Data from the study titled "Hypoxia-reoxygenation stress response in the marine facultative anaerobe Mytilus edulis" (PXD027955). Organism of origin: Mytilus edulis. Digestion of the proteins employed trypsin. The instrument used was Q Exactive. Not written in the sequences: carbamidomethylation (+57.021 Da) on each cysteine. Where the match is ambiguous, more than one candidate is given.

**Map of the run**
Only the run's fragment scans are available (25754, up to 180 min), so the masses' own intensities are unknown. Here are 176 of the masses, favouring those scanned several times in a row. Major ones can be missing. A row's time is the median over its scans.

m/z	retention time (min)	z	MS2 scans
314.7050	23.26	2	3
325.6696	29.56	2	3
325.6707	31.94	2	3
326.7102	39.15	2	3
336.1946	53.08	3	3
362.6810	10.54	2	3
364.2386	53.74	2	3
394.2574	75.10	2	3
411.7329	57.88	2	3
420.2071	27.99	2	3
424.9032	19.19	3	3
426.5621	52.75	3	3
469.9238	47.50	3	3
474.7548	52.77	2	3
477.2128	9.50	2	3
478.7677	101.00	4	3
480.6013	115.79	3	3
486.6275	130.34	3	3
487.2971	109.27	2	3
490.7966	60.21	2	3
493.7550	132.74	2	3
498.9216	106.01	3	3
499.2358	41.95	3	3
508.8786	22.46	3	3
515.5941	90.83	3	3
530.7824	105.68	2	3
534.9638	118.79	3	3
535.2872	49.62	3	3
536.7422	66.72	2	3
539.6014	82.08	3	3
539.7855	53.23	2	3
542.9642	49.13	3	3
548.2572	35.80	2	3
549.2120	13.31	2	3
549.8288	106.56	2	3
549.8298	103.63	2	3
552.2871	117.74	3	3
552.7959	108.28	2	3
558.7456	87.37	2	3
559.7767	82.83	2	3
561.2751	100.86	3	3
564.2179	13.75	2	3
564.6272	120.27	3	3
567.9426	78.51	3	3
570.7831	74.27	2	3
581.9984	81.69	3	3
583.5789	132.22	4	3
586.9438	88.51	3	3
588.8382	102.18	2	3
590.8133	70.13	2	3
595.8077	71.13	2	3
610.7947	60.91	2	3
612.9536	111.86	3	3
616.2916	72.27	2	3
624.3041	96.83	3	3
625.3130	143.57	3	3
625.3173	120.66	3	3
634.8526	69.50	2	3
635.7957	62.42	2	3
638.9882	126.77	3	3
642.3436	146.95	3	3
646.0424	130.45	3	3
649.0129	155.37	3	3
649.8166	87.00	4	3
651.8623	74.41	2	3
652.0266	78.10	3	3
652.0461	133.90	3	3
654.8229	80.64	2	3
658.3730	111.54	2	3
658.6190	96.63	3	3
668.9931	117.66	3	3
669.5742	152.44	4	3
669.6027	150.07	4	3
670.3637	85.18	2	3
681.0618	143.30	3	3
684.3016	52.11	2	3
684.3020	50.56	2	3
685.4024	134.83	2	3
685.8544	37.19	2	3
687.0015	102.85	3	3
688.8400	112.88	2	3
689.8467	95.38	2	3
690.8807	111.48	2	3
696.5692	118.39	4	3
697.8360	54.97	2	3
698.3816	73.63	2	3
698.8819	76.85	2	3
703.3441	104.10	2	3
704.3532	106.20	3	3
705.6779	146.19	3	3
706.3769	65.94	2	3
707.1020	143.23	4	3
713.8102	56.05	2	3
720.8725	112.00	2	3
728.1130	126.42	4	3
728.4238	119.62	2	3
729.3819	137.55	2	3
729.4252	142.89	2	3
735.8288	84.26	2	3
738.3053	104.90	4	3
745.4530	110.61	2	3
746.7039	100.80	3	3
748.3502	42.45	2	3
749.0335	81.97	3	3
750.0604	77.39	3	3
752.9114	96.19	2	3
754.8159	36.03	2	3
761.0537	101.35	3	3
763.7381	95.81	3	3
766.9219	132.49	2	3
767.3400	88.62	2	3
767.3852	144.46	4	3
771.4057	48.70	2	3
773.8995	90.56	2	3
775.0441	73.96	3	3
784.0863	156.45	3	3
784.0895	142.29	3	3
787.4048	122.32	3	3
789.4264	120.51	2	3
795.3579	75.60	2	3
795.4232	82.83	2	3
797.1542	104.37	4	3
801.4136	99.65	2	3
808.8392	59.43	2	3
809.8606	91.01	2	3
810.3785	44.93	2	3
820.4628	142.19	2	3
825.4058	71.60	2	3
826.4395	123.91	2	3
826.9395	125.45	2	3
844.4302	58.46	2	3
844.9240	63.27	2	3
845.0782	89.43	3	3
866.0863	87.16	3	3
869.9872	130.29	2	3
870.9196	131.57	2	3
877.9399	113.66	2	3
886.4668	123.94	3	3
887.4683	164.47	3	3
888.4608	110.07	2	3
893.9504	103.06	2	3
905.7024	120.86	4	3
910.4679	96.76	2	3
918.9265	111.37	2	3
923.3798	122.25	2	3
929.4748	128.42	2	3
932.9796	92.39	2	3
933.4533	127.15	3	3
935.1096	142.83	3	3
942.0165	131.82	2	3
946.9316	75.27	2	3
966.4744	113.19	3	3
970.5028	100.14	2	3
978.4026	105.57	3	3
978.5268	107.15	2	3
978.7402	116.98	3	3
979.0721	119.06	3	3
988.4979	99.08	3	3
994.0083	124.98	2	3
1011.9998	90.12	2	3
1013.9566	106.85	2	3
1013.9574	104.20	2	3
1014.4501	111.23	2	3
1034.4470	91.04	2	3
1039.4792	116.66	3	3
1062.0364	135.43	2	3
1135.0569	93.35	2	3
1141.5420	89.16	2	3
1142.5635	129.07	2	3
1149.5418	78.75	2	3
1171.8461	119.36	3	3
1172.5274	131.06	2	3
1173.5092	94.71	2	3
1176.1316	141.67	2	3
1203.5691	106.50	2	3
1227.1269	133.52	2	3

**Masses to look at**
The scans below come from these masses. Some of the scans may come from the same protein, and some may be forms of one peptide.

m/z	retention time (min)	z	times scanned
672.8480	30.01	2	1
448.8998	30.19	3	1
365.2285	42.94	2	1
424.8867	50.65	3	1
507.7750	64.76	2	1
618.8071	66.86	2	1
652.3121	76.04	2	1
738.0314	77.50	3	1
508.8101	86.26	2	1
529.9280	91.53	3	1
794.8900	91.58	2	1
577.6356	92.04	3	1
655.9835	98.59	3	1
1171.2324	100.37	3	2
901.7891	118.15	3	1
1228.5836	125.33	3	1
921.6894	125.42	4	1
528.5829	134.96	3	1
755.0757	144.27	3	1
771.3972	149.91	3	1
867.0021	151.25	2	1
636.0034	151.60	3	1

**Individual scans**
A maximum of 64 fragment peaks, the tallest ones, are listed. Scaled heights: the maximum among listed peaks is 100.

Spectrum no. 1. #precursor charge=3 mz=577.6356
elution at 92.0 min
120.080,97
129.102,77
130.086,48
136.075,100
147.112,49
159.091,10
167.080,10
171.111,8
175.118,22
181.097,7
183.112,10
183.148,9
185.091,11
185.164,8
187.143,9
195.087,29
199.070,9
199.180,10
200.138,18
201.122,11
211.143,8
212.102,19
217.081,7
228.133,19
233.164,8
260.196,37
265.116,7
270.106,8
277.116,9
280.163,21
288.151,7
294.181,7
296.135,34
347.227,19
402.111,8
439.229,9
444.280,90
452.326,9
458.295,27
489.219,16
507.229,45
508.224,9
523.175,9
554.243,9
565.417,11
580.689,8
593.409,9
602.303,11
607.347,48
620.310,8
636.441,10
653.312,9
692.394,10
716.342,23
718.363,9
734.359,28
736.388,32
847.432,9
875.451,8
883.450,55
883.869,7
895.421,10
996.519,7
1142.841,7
Fragment assignments: 147.112 -> y1, 554.243 -> y4, 653.312 -> y5, 452.326 -> b4, 636.441 -> b6, 129.102 -> y1-H2O, 130.086 -> y1-NH3, 136.075 -> immonium Y
Rank 1: KPLIIAYYDVDYEK as its M+1 isotope
Confidence in the match: 75%
Could also be: n/a

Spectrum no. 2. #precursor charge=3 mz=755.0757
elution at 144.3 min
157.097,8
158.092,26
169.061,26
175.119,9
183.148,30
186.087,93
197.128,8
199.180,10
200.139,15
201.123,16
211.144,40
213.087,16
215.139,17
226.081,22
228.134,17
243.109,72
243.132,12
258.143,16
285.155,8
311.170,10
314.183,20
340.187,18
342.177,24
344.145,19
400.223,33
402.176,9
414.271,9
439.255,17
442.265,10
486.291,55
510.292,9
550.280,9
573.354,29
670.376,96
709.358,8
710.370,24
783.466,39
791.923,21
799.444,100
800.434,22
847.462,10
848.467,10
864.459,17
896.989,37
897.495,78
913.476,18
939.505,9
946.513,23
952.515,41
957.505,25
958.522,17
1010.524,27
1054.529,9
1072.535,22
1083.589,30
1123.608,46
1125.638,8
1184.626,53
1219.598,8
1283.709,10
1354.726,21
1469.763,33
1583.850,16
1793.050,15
Fragment assignments: 486.291 -> y4, 670.376 -> y6, 783.466 -> y7, 946.513 -> y8, 1083.589 -> y9, 1184.626 -> y10, 1283.709 -> y11, 1354.726 -> y12, 1469.763 -> y13, 791.923 -> y14 2+, 848.467 -> y15 2+, 896.989 -> y16 2+, 186.087 -> b2, 243.109 -> b3, 342.177 -> b4, 258.143 -> y2-H2O, 952.515 -> y17-NH3 2+, 169.061 -> b2-NH3, 226.081 -> b3-NH3, 158.092 -> a2, 314.183 -> a4, 157.097 -> int. GV, 183.148 -> int. PL-CO, 200.139 -> int. VQ-CO, 201.123 -> int. VT, 211.144 -> int. PL, 215.139 -> int. LE-CO, 228.134 -> int. VQ, 243.132 -> int. LE, 285.155 -> int. GVQ, 340.187 -> int. PLE, 402.176 -> int. THY, 439.255 -> int. PLID, 510.292 -> int. PLIDA, 897.495 -> y16 2+ M+1
Rank 1: NAGVQPLIDAVTHYLPSPLEK as its M+1 isotope
Confidence in the match: 98%
Could also be: n/a

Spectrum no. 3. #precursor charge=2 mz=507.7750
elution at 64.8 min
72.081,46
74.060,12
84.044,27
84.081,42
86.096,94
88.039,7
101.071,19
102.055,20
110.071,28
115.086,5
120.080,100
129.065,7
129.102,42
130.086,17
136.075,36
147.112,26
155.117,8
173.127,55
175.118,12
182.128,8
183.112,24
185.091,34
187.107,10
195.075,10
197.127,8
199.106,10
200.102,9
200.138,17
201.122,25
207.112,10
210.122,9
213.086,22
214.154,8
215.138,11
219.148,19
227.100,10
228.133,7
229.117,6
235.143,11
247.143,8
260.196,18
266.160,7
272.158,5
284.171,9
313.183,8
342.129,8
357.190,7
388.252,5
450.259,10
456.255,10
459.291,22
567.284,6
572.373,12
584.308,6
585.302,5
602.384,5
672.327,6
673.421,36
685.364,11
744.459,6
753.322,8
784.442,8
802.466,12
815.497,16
Fragment assignments: 147.112 -> y1, 260.196 -> y2, 388.252 -> y3, 459.291 -> y4, 572.373 -> y5, 673.421 -> y6, 802.466 -> y7, 450.259 -> y8 2+, 213.086 -> b2, 342.129 -> b3, 129.102 -> y1-H2O, 130.086 -> y1-NH3, 195.075 -> b2-H2O, 88.039 -> a1, 185.091 -> a2, 313.183 -> int. LAQ, 74.060 -> immonium T, 84.044 -> immonium E-H2O, 84.081 -> immonium K-NH3, 86.096 -> immonium L/I, 101.071 -> immonium Q, 102.055 -> immonium E
Rank 1: DPETLAQLK
Confidence in the match: 99%
Could also be: n/a
Likely co-fragmented peptide: SIAAATAALVK (2+), giving 201.122 -> b2, 272.158 -> b3, 602.384 -> y6, 744.459 -> y8, 815.497 -> y9

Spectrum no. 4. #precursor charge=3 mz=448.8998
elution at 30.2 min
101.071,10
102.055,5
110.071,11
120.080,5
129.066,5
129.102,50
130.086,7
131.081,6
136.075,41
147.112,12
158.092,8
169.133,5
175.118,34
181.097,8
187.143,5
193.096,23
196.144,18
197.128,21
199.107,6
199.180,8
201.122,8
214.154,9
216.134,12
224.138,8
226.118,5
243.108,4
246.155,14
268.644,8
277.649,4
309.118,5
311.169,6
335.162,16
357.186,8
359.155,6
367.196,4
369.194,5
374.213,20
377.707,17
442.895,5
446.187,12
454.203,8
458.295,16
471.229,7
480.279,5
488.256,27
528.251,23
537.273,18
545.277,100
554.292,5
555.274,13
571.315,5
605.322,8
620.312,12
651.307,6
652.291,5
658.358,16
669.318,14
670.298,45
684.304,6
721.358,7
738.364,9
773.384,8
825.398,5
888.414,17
Fragment assignments: 175.118 -> y1, 246.155 -> y2, 374.213 -> y3, 488.256 -> y4, 545.277 -> y5, 658.358 -> y6, 773.384 -> y7, 888.414 -> y8, 158.092 -> y1-NH3, 357.186 -> y3-NH3, 471.229 -> y4-NH3, 528.251 -> y5-NH3, 224.138 -> b2-H2O, 311.169 -> b3-H2O, 554.292 -> b5-H2O, 555.274 -> b5-NH3, 277.649 -> b5-H2O 2+, 669.318 -> b6-H2O, 670.298 -> b6-NH3, 335.162 -> b6-H2O 2+, 101.071 -> a1, 214.154 -> a2, 442.895 -> parent-H2O 3+, 201.122 -> int. LS, 216.134 -> int. SK, 243.108 -> int. NQ, 359.155 -> int. KDD, 446.187 -> int. SKDD
Rank 1: QLSKDDIGNQAR
Confidence in the match: 99%
Could also be: n/a

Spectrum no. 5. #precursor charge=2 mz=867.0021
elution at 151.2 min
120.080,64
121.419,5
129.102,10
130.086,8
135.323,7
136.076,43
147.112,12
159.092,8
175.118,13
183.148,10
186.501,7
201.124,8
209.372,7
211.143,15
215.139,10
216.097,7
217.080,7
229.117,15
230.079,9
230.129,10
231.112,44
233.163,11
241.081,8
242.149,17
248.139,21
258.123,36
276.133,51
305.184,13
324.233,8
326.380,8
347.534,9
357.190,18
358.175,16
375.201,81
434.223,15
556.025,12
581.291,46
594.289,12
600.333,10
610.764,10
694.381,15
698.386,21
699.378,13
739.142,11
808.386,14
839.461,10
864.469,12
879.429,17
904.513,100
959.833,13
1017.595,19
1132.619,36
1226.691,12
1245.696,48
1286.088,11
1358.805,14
Fragment assignments: 147.112 -> y1, 305.184 -> y3, 434.223 -> y4, 581.291 -> y5, 694.381 -> y6, 904.513 -> y8, 1017.595 -> y9, 1132.619 -> y10, 1245.696 -> y11, 1358.805 -> y12, 276.133 -> b2, 375.201 -> b3, 129.102 -> y1-H2O, 130.086 -> y1-NH3, 258.123 -> b2-H2O, 357.190 -> b3-H2O, 358.175 -> b3-NH3, 698.386 -> b6-H2O, 699.378 -> b6-NH3, 248.139 -> a2, 183.148 -> int. LP-CO, 201.124 -> int. LD-CO, 211.143 -> int. LP, 229.117 -> int. LD, 600.333 -> int. PLLFE, 120.080 -> immonium F
Rank 1: QFVILDLPLLFETGK
Confidence in the match: 99%
Could also be: n/a

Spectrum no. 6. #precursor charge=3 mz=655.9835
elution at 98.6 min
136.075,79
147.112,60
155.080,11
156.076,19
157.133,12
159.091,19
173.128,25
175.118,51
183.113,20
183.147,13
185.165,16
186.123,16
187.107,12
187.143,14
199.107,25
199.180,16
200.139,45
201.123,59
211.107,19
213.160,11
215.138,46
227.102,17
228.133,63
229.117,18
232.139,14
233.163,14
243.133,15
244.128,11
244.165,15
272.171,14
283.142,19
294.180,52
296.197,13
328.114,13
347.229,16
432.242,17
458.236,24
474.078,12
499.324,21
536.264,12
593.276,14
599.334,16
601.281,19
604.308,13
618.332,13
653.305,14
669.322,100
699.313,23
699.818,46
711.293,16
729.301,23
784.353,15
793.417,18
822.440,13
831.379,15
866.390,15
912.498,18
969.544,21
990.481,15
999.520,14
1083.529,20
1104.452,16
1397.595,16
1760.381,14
Fragment assignments: 147.112 -> y1, 294.180 -> y2, 669.322 -> y5, 784.353 -> y6, 593.276 -> y10 2+, 699.313 -> y12 2+, 228.133 -> b2, 211.107 -> b2-NH3, 200.139 -> a2, 328.114 -> int. PDD, 136.075 -> immonium Y
Rank 1: LNIDIPDDGTKDPYDFK
Confidence in the match: 90%
Could also be: n/a

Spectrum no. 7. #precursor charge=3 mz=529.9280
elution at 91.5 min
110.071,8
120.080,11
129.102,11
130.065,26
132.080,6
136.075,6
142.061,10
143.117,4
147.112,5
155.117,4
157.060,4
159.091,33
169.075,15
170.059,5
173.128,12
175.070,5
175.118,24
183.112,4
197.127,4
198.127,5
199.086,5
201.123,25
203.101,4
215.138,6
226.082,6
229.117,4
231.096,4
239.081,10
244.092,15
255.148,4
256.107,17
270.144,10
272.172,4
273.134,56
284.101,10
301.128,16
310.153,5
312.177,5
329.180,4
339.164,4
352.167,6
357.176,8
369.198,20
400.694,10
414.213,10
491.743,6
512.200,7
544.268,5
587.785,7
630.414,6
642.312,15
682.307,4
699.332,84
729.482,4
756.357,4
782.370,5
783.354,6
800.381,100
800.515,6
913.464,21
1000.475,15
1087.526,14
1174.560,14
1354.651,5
Fragment assignments: 175.118 -> y1, 312.177 -> y2, 369.198 -> y3, 642.312 -> y5, 699.332 -> y6, 800.381 -> y7, 400.694 -> y7 2+, 913.464 -> y8, 1087.526 -> y10, 544.268 -> y10 2+, 1174.560 -> y11, 587.785 -> y11 2+, 301.128 -> b2, 414.213 -> b3, 512.200 -> y4-NH3, 682.307 -> y6-NH3, 782.370 -> y7-H2O, 783.354 -> y7-NH3, 491.743 -> y9-H2O 2+, 284.101 -> b2-NH3, 273.134 -> a2, 157.060 -> int. SS-H2O, 173.128 -> int. LS-CO, 175.070 -> int. SS, 183.112 -> int. LS-H2O, 197.127 -> int. LT-H2O, 201.123 -> int. LS, 215.138 -> int. LT, 110.071 -> immonium H, 159.091 -> immonium W
Rank 1: NWLSSSLTGLCGHR
Confidence in the match: 99%
Could also be: n/a

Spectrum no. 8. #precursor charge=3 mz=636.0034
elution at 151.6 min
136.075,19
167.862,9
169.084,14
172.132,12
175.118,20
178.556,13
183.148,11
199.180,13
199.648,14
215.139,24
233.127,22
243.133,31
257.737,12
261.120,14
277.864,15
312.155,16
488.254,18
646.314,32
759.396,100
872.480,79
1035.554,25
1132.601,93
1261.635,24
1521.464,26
Fragment assignments: 175.118 -> y1, 646.314 -> y5, 759.396 -> y6, 872.480 -> y7, 1132.601 -> y9, 243.133 -> b2, 215.139 -> a2, 136.075 -> immonium Y
Rank 1: IEISSMIPYILENLDR
Confidence in the match: 90%
Could also be: n/a

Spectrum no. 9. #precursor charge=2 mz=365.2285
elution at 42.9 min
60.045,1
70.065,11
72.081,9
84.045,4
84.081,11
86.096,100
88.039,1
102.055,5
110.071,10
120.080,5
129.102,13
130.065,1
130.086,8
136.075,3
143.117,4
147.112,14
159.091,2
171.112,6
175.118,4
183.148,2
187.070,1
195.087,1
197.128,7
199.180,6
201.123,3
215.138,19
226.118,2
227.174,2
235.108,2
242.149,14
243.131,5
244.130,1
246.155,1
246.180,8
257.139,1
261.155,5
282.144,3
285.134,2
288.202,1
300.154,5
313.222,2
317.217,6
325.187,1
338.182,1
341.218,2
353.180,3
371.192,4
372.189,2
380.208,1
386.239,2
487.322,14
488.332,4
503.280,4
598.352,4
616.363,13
Fragment assignments: 147.112 -> y1, 246.180 -> y2, 317.217 -> y3, 487.322 -> y5, 616.363 -> y6, 243.131 -> b2, 300.154 -> b3, 129.102 -> y1-H2O, 130.086 -> y1-NH3, 598.352 -> y6-H2O, 282.144 -> b3-H2O, 215.138 -> a2, 143.117 -> int. GL-CO, 171.112 -> int. GL, 187.070 -> int. EG, 242.149 -> int. GLA, 341.218 -> int. GLAV, 371.192 -> int. EGLA, 72.081 -> immonium V, 84.045 -> immonium E-H2O, 84.081 -> immonium K-NH3, 86.096 -> immonium L/I, 102.055 -> immonium E
Rank 1: LEGLAVK
Confidence in the match: 90%
Could also be: n/a

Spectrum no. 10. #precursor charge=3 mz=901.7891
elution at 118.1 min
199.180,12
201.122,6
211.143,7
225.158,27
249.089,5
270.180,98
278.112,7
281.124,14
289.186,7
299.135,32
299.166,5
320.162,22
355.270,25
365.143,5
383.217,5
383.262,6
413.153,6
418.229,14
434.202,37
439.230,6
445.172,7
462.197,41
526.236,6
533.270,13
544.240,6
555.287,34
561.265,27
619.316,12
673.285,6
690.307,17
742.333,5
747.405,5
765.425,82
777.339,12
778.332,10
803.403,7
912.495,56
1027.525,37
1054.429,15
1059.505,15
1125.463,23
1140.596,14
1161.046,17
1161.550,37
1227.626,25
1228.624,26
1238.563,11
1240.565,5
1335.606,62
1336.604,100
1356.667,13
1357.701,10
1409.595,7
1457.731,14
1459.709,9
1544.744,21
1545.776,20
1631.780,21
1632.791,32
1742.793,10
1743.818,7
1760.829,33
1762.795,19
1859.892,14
Fragment assignments: 289.186 -> y3, 418.229 -> y4, 555.287 -> y5, 765.425 -> y7, 383.217 -> y7 2+, 912.495 -> y8, 1027.525 -> y9, 1140.596 -> y10, 1227.626 -> y11, 1356.667 -> y12, 1457.731 -> y13, 1544.744 -> y14, 1631.780 -> y15, 1760.829 -> y16, 1859.892 -> y17, 1161.046 -> y21 2+, 270.180 -> b3, 383.262 -> b4, 201.122 -> y2-NH3, 747.405 -> y7-H2O, 1742.793 -> y16-H2O, 1743.818 -> y16-NH3, 1228.624 -> b12-H2O, 1459.709 -> b14-NH3, 355.270 -> a4, 211.143 -> int. IP, 278.112 -> int. NY, 281.124 -> int. PSN-H2O, 299.135 -> int. PSN, 365.143 -> int. SNY, 462.197 -> int. PSNY, 561.265 -> int. PSNYV, 619.316 -> int. PLHEAA, 690.307 -> int. PSNYVE, 1161.550 -> y21 2+ M+1, 1632.791 -> y15 M+1
Rank 1: VGLIPSNYVESSTESIDFPLHEAAK
Confidence in the match: 99%
Could also be: n/a

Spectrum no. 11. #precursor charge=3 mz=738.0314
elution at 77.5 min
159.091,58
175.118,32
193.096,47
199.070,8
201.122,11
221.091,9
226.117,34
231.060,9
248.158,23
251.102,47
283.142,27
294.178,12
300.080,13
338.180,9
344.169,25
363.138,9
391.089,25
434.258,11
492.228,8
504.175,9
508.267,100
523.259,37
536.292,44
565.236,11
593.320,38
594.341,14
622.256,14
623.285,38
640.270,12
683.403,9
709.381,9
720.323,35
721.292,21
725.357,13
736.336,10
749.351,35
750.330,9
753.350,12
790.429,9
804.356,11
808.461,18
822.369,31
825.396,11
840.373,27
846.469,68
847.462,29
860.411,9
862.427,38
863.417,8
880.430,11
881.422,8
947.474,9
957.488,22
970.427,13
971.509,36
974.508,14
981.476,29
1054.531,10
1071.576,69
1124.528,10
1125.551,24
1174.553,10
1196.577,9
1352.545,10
Fragment assignments: 248.158 -> y2, 434.258 -> y4, 846.469 -> y9, 974.508 -> y10, 1071.576 -> y11, 536.292 -> y11 2+, 593.320 -> y12 2+, 640.270 -> b6, 753.350 -> b7, 840.373 -> b8, 957.488 -> y10-NH3, 363.138 -> b3-H2O, 565.236 -> b5-H2O, 622.256 -> b6-H2O, 736.336 -> b7-NH3, 822.369 -> b8-H2O, 725.357 -> a7, 159.091 -> immonium W
Rank 1: ENHTTGLSWNPQGGNALSVTK as its M+1 isotope
Confidence in the match: 85%
Could also be: n/a

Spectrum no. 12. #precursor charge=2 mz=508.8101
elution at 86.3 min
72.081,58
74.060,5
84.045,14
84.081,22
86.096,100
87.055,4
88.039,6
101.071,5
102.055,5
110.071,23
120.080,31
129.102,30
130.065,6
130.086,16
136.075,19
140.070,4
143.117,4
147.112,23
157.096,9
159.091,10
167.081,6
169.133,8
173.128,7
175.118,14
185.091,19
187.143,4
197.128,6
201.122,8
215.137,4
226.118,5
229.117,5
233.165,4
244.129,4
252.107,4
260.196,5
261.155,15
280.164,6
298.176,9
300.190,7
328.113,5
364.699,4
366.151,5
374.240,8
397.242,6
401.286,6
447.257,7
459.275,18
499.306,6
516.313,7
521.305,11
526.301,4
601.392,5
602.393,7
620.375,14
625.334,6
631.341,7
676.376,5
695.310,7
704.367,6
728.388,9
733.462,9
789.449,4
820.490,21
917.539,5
Fragment assignments: 147.112 -> y1, 261.155 -> y2, 374.240 -> y3, 521.305 -> y4, 620.375 -> y5, 733.462 -> y6, 820.490 -> y7, 917.539 -> y8, 459.275 -> y8 2+, 197.128 -> b2, 397.242 -> b4, 129.102 -> y1-H2O, 130.086 -> y1-NH3, 244.129 -> y2-NH3, 169.133 -> a2, 157.096 -> int. PS-CO, 167.081 -> int. PS-H2O, 173.128 -> int. SI-CO, 185.091 -> int. PS, 201.122 -> int. SI, 280.164 -> int. PSI-H2O, 298.176 -> int. PSI, 300.190 -> int. SIV, 447.257 -> int. SIVF, 72.081 -> immonium V, 84.081 -> immonium K-NH3, 86.096 -> immonium L/I, 87.055 -> immonium N, 120.080 -> immonium F
Rank 1: VPSIVFLNK
Confidence in the match: 99%
Could also be: n/a
Likely co-fragmented peptide: HNNLTDVPDDILR (3+), giving 175.118 -> y1, 252.107 -> b2, 366.151 -> b3, 401.286 -> y3, 516.313 -> y4, 631.341 -> y5, 695.310 -> b6, 728.388 -> y6

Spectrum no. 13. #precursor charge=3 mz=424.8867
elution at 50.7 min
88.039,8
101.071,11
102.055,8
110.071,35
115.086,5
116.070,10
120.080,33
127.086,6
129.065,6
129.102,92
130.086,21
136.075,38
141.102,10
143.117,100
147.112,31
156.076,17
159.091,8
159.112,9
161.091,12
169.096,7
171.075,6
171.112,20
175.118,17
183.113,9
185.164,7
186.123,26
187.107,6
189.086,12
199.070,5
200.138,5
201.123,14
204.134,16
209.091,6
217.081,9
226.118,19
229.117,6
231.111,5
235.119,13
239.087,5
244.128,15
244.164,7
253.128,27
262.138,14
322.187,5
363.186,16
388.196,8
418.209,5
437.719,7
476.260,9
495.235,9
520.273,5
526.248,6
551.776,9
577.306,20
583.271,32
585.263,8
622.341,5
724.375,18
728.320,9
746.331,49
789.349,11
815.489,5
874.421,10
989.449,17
Fragment assignments: 147.112 -> y1, 262.138 -> y2, 363.186 -> y3, 526.248 -> y4, 583.271 -> y5, 746.331 -> y6, 874.421 -> y7, 437.719 -> y7 2+, 989.449 -> y8, 495.235 -> y8 2+, 551.776 -> y9 2+, 171.112 -> b2, 129.102 -> y1-H2O, 130.086 -> y1-NH3, 244.128 -> y2-H2O, 728.320 -> y6-H2O, 143.117 -> a2, 189.086 -> int. TD-CO, 199.070 -> int. TD-H2O, 201.123 -> int. LD-CO, 217.081 -> int. TD, 229.117 -> int. LD, 520.273 -> int. LDKY, 88.039 -> immonium D, 136.075 -> immonium Y
Rank 1: AVLDKYGYTDK
Confidence in the match: 99%
Could also be: n/a

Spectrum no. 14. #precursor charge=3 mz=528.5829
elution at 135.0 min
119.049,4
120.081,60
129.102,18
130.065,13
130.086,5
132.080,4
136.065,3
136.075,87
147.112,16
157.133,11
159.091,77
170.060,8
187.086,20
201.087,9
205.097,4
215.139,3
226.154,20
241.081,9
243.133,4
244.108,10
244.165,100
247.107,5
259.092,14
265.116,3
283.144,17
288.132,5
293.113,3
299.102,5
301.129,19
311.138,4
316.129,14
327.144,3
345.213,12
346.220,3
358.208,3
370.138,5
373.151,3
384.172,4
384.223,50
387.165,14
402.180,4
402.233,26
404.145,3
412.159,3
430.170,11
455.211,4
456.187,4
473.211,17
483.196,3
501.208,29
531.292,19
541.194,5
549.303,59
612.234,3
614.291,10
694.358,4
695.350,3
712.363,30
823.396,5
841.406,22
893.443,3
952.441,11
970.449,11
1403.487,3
Fragment assignments: 147.112 -> y1, 244.165 -> y2, 345.213 -> y3, 402.233 -> y4, 549.303 -> y5, 712.363 -> y6, 841.406 -> y7, 970.449 -> y8, 301.129 -> b3, 430.170 -> b4, 501.208 -> b5, 614.291 -> b6, 129.102 -> y1-H2O, 130.086 -> y1-NH3, 226.154 -> y2-H2O, 384.223 -> y4-H2O, 531.292 -> y5-H2O, 694.358 -> y6-H2O, 823.396 -> y7-H2O, 952.441 -> y8-H2O, 412.159 -> b4-H2O, 483.196 -> b5-H2O, 473.211 -> a5, 201.087 -> int. EA, 205.097 -> int. FG, 215.139 -> int. IE-CO, 241.081 -> int. EE-H2O, 243.133 -> int. IE, 244.108 -> int. GW, 259.092 -> int. EE, 265.116 -> int. EY-CO, 283.144 -> int. YF-CO, 288.132 -> int. WE-CO, 293.113 -> int. EY, 311.138 -> int. YF, 316.129 -> int. WE, 373.151 -> int. GWE, 387.165 -> int. WEA, 120.081 -> immonium F, 136.075 -> immonium Y, 159.091 -> immonium W
Rank 1: GGWEAIEEYFGTPK
Confidence in the match: 99%
Could also be: n/a

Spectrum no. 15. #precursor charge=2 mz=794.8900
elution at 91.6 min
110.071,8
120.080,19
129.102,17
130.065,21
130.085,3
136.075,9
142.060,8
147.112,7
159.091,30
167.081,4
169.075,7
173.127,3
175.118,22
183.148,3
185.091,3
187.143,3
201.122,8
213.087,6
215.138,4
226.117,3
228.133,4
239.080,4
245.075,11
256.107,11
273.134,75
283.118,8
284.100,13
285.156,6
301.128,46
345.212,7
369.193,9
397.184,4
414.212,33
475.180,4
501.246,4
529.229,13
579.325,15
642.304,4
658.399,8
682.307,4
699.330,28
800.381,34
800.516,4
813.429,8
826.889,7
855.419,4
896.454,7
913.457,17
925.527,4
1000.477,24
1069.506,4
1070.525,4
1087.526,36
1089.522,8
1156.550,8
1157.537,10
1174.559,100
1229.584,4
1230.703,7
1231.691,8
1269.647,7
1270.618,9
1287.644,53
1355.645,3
Fragment assignments: 175.118 -> y1, 369.193 -> y3, 529.229 -> y4, 642.304 -> y5, 699.330 -> y6, 800.381 -> y7, 913.457 -> y8, 1087.526 -> y10, 1174.559 -> y11, 1287.644 -> y12, 301.128 -> b2, 414.212 -> b3, 501.246 -> b4, 682.307 -> y6-NH3, 1069.506 -> y10-H2O, 1156.550 -> y11-H2O, 1157.537 -> y11-NH3, 1269.647 -> y12-H2O, 1270.618 -> y12-NH3, 283.118 -> b2-H2O, 284.100 -> b2-NH3, 397.184 -> b3-NH3, 273.134 -> a2, 173.127 -> int. LS-CO, 187.143 -> int. LT-CO, 201.122 -> int. LS, 215.138 -> int. LT, 110.071 -> immonium H, 159.091 -> immonium W
Rank 1: NWLSSSLTGLCGHR as its M+1 isotope
Confidence in the match: 99%
Could also be: n/a

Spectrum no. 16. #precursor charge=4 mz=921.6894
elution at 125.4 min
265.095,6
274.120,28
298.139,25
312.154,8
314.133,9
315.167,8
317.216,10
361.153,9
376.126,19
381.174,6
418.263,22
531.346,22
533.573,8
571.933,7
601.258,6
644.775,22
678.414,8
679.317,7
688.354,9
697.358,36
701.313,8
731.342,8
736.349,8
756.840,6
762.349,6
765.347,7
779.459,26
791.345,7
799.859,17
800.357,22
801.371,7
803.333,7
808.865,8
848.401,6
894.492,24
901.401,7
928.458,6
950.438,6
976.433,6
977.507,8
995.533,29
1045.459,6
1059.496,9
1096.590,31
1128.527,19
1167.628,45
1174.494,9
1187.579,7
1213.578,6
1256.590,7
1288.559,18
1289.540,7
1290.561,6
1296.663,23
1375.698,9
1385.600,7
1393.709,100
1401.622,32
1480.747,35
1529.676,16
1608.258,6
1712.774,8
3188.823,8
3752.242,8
Fragment assignments: 317.216 -> y3, 418.263 -> y4, 531.346 -> y5, 678.414 -> y6, 779.459 -> y7, 894.492 -> y8, 995.533 -> y9, 1096.590 -> y10, 1167.628 -> y11, 1296.663 -> y12, 1393.709 -> y13, 697.358 -> y13 2+, 1480.747 -> y14, 274.120 -> b2, 1045.459 -> b9, 1174.494 -> b10, 1288.559 -> b11, 644.775 -> b11 2+, 1401.622 -> b12, 701.313 -> b12 2+, 1529.676 -> b13, 765.347 -> b13 2+, 808.865 -> b14 2+, 1375.698 -> y13-H2O, 688.354 -> y13-H2O 2+, 756.840 -> b13-NH3 2+, 799.859 -> b14-H2O 2+, 800.357 -> b14-NH3 2+, 1712.774 -> b15-NH3, 298.139 -> int. PEA, 314.133 -> int. SPE, 315.167 -> int. SQV, 361.153 -> int. SLC, 376.126 -> int. CSQ
Rank 1: CIGDELDKNENIQSLCSQVSPEATTDTFLTVAK
Confidence in the match: 99%
Could also be: n/a

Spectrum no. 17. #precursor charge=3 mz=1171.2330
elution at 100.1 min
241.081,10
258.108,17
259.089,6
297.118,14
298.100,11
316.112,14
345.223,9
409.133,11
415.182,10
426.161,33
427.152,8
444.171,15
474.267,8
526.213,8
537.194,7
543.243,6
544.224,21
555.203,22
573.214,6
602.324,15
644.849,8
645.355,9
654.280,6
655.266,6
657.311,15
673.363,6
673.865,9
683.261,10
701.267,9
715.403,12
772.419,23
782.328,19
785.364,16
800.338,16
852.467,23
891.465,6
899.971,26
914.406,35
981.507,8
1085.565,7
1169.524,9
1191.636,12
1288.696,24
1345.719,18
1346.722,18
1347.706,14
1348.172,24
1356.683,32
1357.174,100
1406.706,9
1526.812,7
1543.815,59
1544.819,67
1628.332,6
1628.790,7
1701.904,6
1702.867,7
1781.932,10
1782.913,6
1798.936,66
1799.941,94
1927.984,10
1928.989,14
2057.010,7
Fragment assignments: 345.223 -> y3, 474.267 -> y4, 602.324 -> y5, 715.403 -> y6, 852.467 -> y7, 981.507 -> y8, 1191.636 -> y10, 1288.696 -> y11, 644.849 -> y11 2+, 1345.719 -> y12, 673.363 -> y12 2+, 1543.815 -> y14, 772.419 -> y14 2+, 1798.936 -> y17, 899.971 -> y17 2+, 1927.984 -> y18, 1356.683 -> y25 2+, 258.108 -> b2, 444.171 -> b4, 573.214 -> b5, 701.267 -> b6, 800.338 -> b7, 891.465 -> y17-NH3 2+, 1348.172 -> y25-NH3 2+, 241.081 -> b2-NH3, 297.118 -> b3-H2O, 298.100 -> b3-NH3, 426.161 -> b4-H2O, 555.203 -> b5-H2O, 683.261 -> b6-H2O, 782.328 -> b7-H2O, 316.112 -> int. GEE, 415.182 -> int. PSTE, 544.224 -> int. PSTEE, 657.311 -> int. PSTEEL, 645.355 -> y11 2+ M+1, 673.865 -> y12 2+ M+1, 1346.722 -> y12 M+1, 1357.174 -> y25 2+ M+1, 1544.819 -> y14 M+1, 1799.941 -> y17 M+1, 1928.989 -> y18 M+1
Rank 1: EQGEEQVPSTEELQEPGTPTGPPLEHIQEIGR
Confidence in the match: 99%
Could also be: n/a

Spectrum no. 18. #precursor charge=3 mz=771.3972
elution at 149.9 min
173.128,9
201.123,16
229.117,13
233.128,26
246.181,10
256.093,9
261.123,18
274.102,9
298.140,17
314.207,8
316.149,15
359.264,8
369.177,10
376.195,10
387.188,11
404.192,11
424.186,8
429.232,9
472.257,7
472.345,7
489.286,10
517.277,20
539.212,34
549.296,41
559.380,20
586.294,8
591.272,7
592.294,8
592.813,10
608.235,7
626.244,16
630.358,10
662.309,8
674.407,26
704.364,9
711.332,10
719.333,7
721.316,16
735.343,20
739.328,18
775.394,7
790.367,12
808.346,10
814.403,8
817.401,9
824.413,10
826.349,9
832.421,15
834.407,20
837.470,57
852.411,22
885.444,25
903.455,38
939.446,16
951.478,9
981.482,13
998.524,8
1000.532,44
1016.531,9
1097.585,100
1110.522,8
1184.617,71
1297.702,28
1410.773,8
Fragment assignments: 246.181 -> y2, 735.343 -> y6, 834.407 -> y7, 981.482 -> y8, 1110.522 -> y9, 817.401 -> b8
Rank 1: VGIAFDDVLASLEFVNCQSVK as its M+1 isotope
Confidence in the match: 85%
Could also be: n/a

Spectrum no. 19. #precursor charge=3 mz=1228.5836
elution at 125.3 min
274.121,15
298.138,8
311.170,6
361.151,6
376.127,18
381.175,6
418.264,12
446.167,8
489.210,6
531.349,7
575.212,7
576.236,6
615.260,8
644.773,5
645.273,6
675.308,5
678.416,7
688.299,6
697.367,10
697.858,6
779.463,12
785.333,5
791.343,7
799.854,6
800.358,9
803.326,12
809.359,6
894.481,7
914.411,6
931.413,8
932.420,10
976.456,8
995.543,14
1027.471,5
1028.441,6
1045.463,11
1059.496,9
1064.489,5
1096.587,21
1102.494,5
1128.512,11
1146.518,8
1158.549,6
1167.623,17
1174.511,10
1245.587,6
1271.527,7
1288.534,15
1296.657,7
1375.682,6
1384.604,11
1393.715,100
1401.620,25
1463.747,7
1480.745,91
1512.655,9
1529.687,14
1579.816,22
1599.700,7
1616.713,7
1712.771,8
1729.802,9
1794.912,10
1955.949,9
The same neutral mass as scan 16, in a different charge state and at about the same time. The peaks in common include that scan's y8, y9, y10, y11, y12, y13, y13 2+ and y14.
Fragment assignments: 418.264 -> y4, 531.349 -> y5, 678.416 -> y6, 779.463 -> y7, 894.481 -> y8, 995.543 -> y9, 1096.587 -> y10, 1167.623 -> y11, 1296.657 -> y12, 1393.715 -> y13, 697.367 -> y13 2+, 1480.745 -> y14, 1579.816 -> y15, 1794.912 -> y17, 274.121 -> b2, 446.167 -> b4, 575.212 -> b5, 688.299 -> b6, 803.326 -> b7, 931.413 -> b8, 1045.463 -> b9, 1174.511 -> b10, 1288.534 -> b11, 644.773 -> b11 2+, 1401.620 -> b12, 1529.687 -> b13, 1616.713 -> b14, 1729.802 -> b15, 1102.494 -> b19 2+, 1028.441 -> b9-NH3, 1271.527 -> b11-NH3, 1384.604 -> b12-NH3, 1512.655 -> b13-NH3, 1599.700 -> b14-NH3, 799.854 -> b14-H2O 2+, 800.358 -> b14-NH3 2+, 1712.771 -> b15-NH3, 298.138 -> int. PEA, 361.151 -> int. SLC, 376.127 -> int. CSQ, 489.210 -> int. QSLC, 615.260 -> int. PEATTD, 645.273 -> b11 2+ M+1
Rank 1: CIGDELDKNENIQSLCSQVSPEATTDTFLTVAK
Confidence in the match: 99%
Could also be: n/a

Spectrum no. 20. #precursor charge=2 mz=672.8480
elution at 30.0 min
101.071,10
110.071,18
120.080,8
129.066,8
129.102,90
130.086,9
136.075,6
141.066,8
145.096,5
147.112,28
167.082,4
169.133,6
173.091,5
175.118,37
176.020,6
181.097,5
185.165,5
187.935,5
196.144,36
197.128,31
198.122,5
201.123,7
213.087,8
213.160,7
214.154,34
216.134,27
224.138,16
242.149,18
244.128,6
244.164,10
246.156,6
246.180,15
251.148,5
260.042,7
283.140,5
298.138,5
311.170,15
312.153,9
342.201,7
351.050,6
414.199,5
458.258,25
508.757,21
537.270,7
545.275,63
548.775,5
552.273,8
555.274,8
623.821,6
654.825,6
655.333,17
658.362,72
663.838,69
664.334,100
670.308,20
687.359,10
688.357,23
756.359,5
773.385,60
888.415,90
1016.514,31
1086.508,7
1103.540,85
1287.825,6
The same neutral mass as scan 4, at another charge and at about the same time. The peaks in common include that scan's y1, y2, y5, y6, y7 and y8.
Fragment assignments: 175.118 -> y1, 246.156 -> y2, 545.275 -> y5, 658.362 -> y6, 773.385 -> y7, 888.415 -> y8, 1016.514 -> y9, 508.757 -> y9 2+, 1103.540 -> y10, 552.273 -> y10 2+, 242.149 -> b2, 756.359 -> y7-NH3, 1086.508 -> y10-NH3, 224.138 -> b2-H2O, 311.170 -> b3-H2O, 312.153 -> b3-NH3, 555.274 -> b5-NH3, 670.308 -> b6-NH3, 101.071 -> a1, 214.154 -> a2, 663.838 -> parent-H2O 2+, 664.334 -> parent-NH3 2+, 198.122 -> int. SK-H2O, 201.123 -> int. LS, 216.134 -> int. SK, 244.128 -> int. KD
Rank 1: QLSKDDIGNQAR
Confidence in the match: 99%
Could also be: n/a

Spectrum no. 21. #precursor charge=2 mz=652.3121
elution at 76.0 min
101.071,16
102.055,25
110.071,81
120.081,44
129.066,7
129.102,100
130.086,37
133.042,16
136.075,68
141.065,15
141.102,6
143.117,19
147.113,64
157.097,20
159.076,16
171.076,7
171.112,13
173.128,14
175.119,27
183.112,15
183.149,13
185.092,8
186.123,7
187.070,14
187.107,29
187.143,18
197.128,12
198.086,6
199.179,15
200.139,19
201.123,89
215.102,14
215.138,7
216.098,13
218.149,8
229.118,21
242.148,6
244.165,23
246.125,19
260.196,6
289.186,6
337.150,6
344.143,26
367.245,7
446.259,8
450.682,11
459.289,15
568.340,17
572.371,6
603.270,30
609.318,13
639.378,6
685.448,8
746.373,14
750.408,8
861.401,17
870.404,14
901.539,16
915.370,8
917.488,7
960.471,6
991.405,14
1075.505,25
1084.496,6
Fragment assignments: 147.113 -> y1, 446.259 -> y4, 609.318 -> y5, 746.373 -> y6, 861.401 -> y7, 960.471 -> y8, 1075.505 -> y9, 229.118 -> b2, 344.143 -> b3, 915.370 -> b8, 129.102 -> y1-H2O, 130.086 -> y1-NH3, 201.123 -> a2, 102.055 -> immonium E, 110.071 -> immonium H, 136.075 -> immonium Y
Rank 1: DLDVDHYGLEK
Confidence in the match: 99%
Could also be: n/a

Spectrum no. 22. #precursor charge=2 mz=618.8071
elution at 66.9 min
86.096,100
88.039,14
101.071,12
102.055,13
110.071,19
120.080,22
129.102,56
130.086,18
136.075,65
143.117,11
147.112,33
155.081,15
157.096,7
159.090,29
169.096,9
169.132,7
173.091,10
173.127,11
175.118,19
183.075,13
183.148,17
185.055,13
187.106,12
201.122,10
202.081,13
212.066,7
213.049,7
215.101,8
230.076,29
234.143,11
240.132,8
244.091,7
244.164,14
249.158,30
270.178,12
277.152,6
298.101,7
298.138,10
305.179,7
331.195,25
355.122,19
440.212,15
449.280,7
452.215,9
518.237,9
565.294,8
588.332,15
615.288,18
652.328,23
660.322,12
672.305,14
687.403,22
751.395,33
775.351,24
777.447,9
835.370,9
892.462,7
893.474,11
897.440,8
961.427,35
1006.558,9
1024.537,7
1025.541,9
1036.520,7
Fragment assignments: 147.112 -> y1, 234.143 -> y2, 305.179 -> y3, 452.215 -> y4, 565.294 -> y5, 652.328 -> y6, 751.395 -> y7, 1036.520 -> y10, 129.102 -> y1-H2O, 130.086 -> y1-NH3, 588.332 -> y6-CH4SO, 687.403 -> y7-CH4SO, 183.075 -> b2-H2O, 298.101 -> b3-H2O, 355.122 -> b4-H2O, 102.055 -> a1, 173.091 -> a2, 244.091 -> int. ADG, 270.178 -> int. GIV, 86.096 -> immonium L/I, 88.039 -> immonium D
Rank 1: EADGIVSLM[Oxidation]ASK
Confidence in the match: 99%
Could also be: n/a

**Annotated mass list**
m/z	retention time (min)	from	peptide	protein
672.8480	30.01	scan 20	QLSKDDIGNQAR	BAX (A0A8S3Q714)
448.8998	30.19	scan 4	QLSKDDIGNQAR	BAX (A0A8S3Q714)
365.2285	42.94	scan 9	LEGLAVK	CAP1_2 (A0A8S3SJS5)
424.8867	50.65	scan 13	AVLDKYGYTDK	protein disulfide-isomerase (A0A8S3QTX6)
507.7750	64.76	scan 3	DPETLAQLK	Osteoclast-stimulating factor 1 (A0A8S3TJ56)
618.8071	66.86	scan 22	EADGIVSLM[Oxidation]ASK	protein disulfide-isomerase (A0A8S3QTX6)
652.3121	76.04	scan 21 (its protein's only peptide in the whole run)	DLDVDHYGLEK	Lon protease homolog 2, peroxisomal (A0A8S3TQY6) (rests on one peptide)
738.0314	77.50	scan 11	ENHTTGLSWNPQGGNALSVTK as its M+1 isotope	CAP1_2 (A0A8S3SJS5)
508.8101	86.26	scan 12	VPSIVFLNK	FusA (A0A8S3T2H5)
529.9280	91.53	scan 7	NWLSSSLTGLCGHR	protein disulfide-isomerase (A0A8S3QTX6)
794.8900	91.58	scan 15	NWLSSSLTGLCGHR as its M+1 isotope	protein disulfide-isomerase (A0A8S3QTX6)
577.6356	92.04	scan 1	KPLIIAYYDVDYEK as its M+1 isotope (uncertain)	protein disulfide-isomerase (A0A8S3QTX6), if the peptide is right
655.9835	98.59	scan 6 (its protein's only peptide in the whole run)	LNIDIPDDGTKDPYDFK	CCBL (A0A8S3TCC6) (rests on one peptide)
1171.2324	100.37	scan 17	EQGEEQVPSTEELQEPGTPTGPPLEHIQEIGR	BAX (A0A8S3Q714)
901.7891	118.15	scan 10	VGLIPSNYVESSTESIDFPLHEAAK	Osteoclast-stimulating factor 1 (A0A8S3TJ56)
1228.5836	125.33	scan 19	CIGDELDKNENIQSLCSQVSPEATTDTFLTVAK	BAX (A0A8S3Q714)
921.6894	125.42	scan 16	CIGDELDKNENIQSLCSQVSPEATTDTFLTVAK	BAX (A0A8S3Q714)
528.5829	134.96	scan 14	GGWEAIEEYFGTPK	BAX (A0A8S3Q714)
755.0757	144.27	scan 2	NAGVQPLIDAVTHYLPSPLEK as its M+1 isotope	FusA (A0A8S3T2H5)
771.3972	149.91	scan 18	VGIAFDDVLASLEFVNCQSVK as its M+1 isotope	CAP1_2 (A0A8S3SJS5)
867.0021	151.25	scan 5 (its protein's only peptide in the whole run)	QFVILDLPLLFETGK	Dephospho-CoA kinase domain-containing protein (A0A8S3SB31) (rests on one peptide)
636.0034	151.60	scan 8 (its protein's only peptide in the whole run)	IEISSMIPYILENLDR	Dynein regulatory complex protein 10 (A0A8S3UA95) (rests on one peptide)

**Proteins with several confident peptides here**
- Scans 2 and 12: 2 peptides of FusA (MEDL_41049, A0A8S3T2H5). These scans cover residues 100-108 and 243-263 of its 688 residues.
- Scans 3 and 10: 2 peptides of Osteoclast-stimulating factor 1 (MEDL_43218, A0A8S3TJ56). These scans cover residues 64-88 and 183-191 of its 210 residues.
- Scans 4, 14, 16, 17, 19 and 20: 4 peptides of BAX (MEDL_7787, A0A8S3Q714). These scans cover residues 23-34, 48-79, 83-115 and 172-185 of its 209 residues.
- Scans 7, 13, 15 and 22: 3 peptides of protein disulfide-isomerase (MEDL_14712, A0A8S3QTX6). These scans cover residues 314-325, 385-395 and 426-439 of its 1576 residues. Scan 1 may belong here too.
- Scans 9, 11 and 18: 3 peptides of CAP1_2 (MEDL_35363, A0A8S3SJS5). These scans cover residues 701-707, 881-901 and 1071-1091 of its 1167 residues.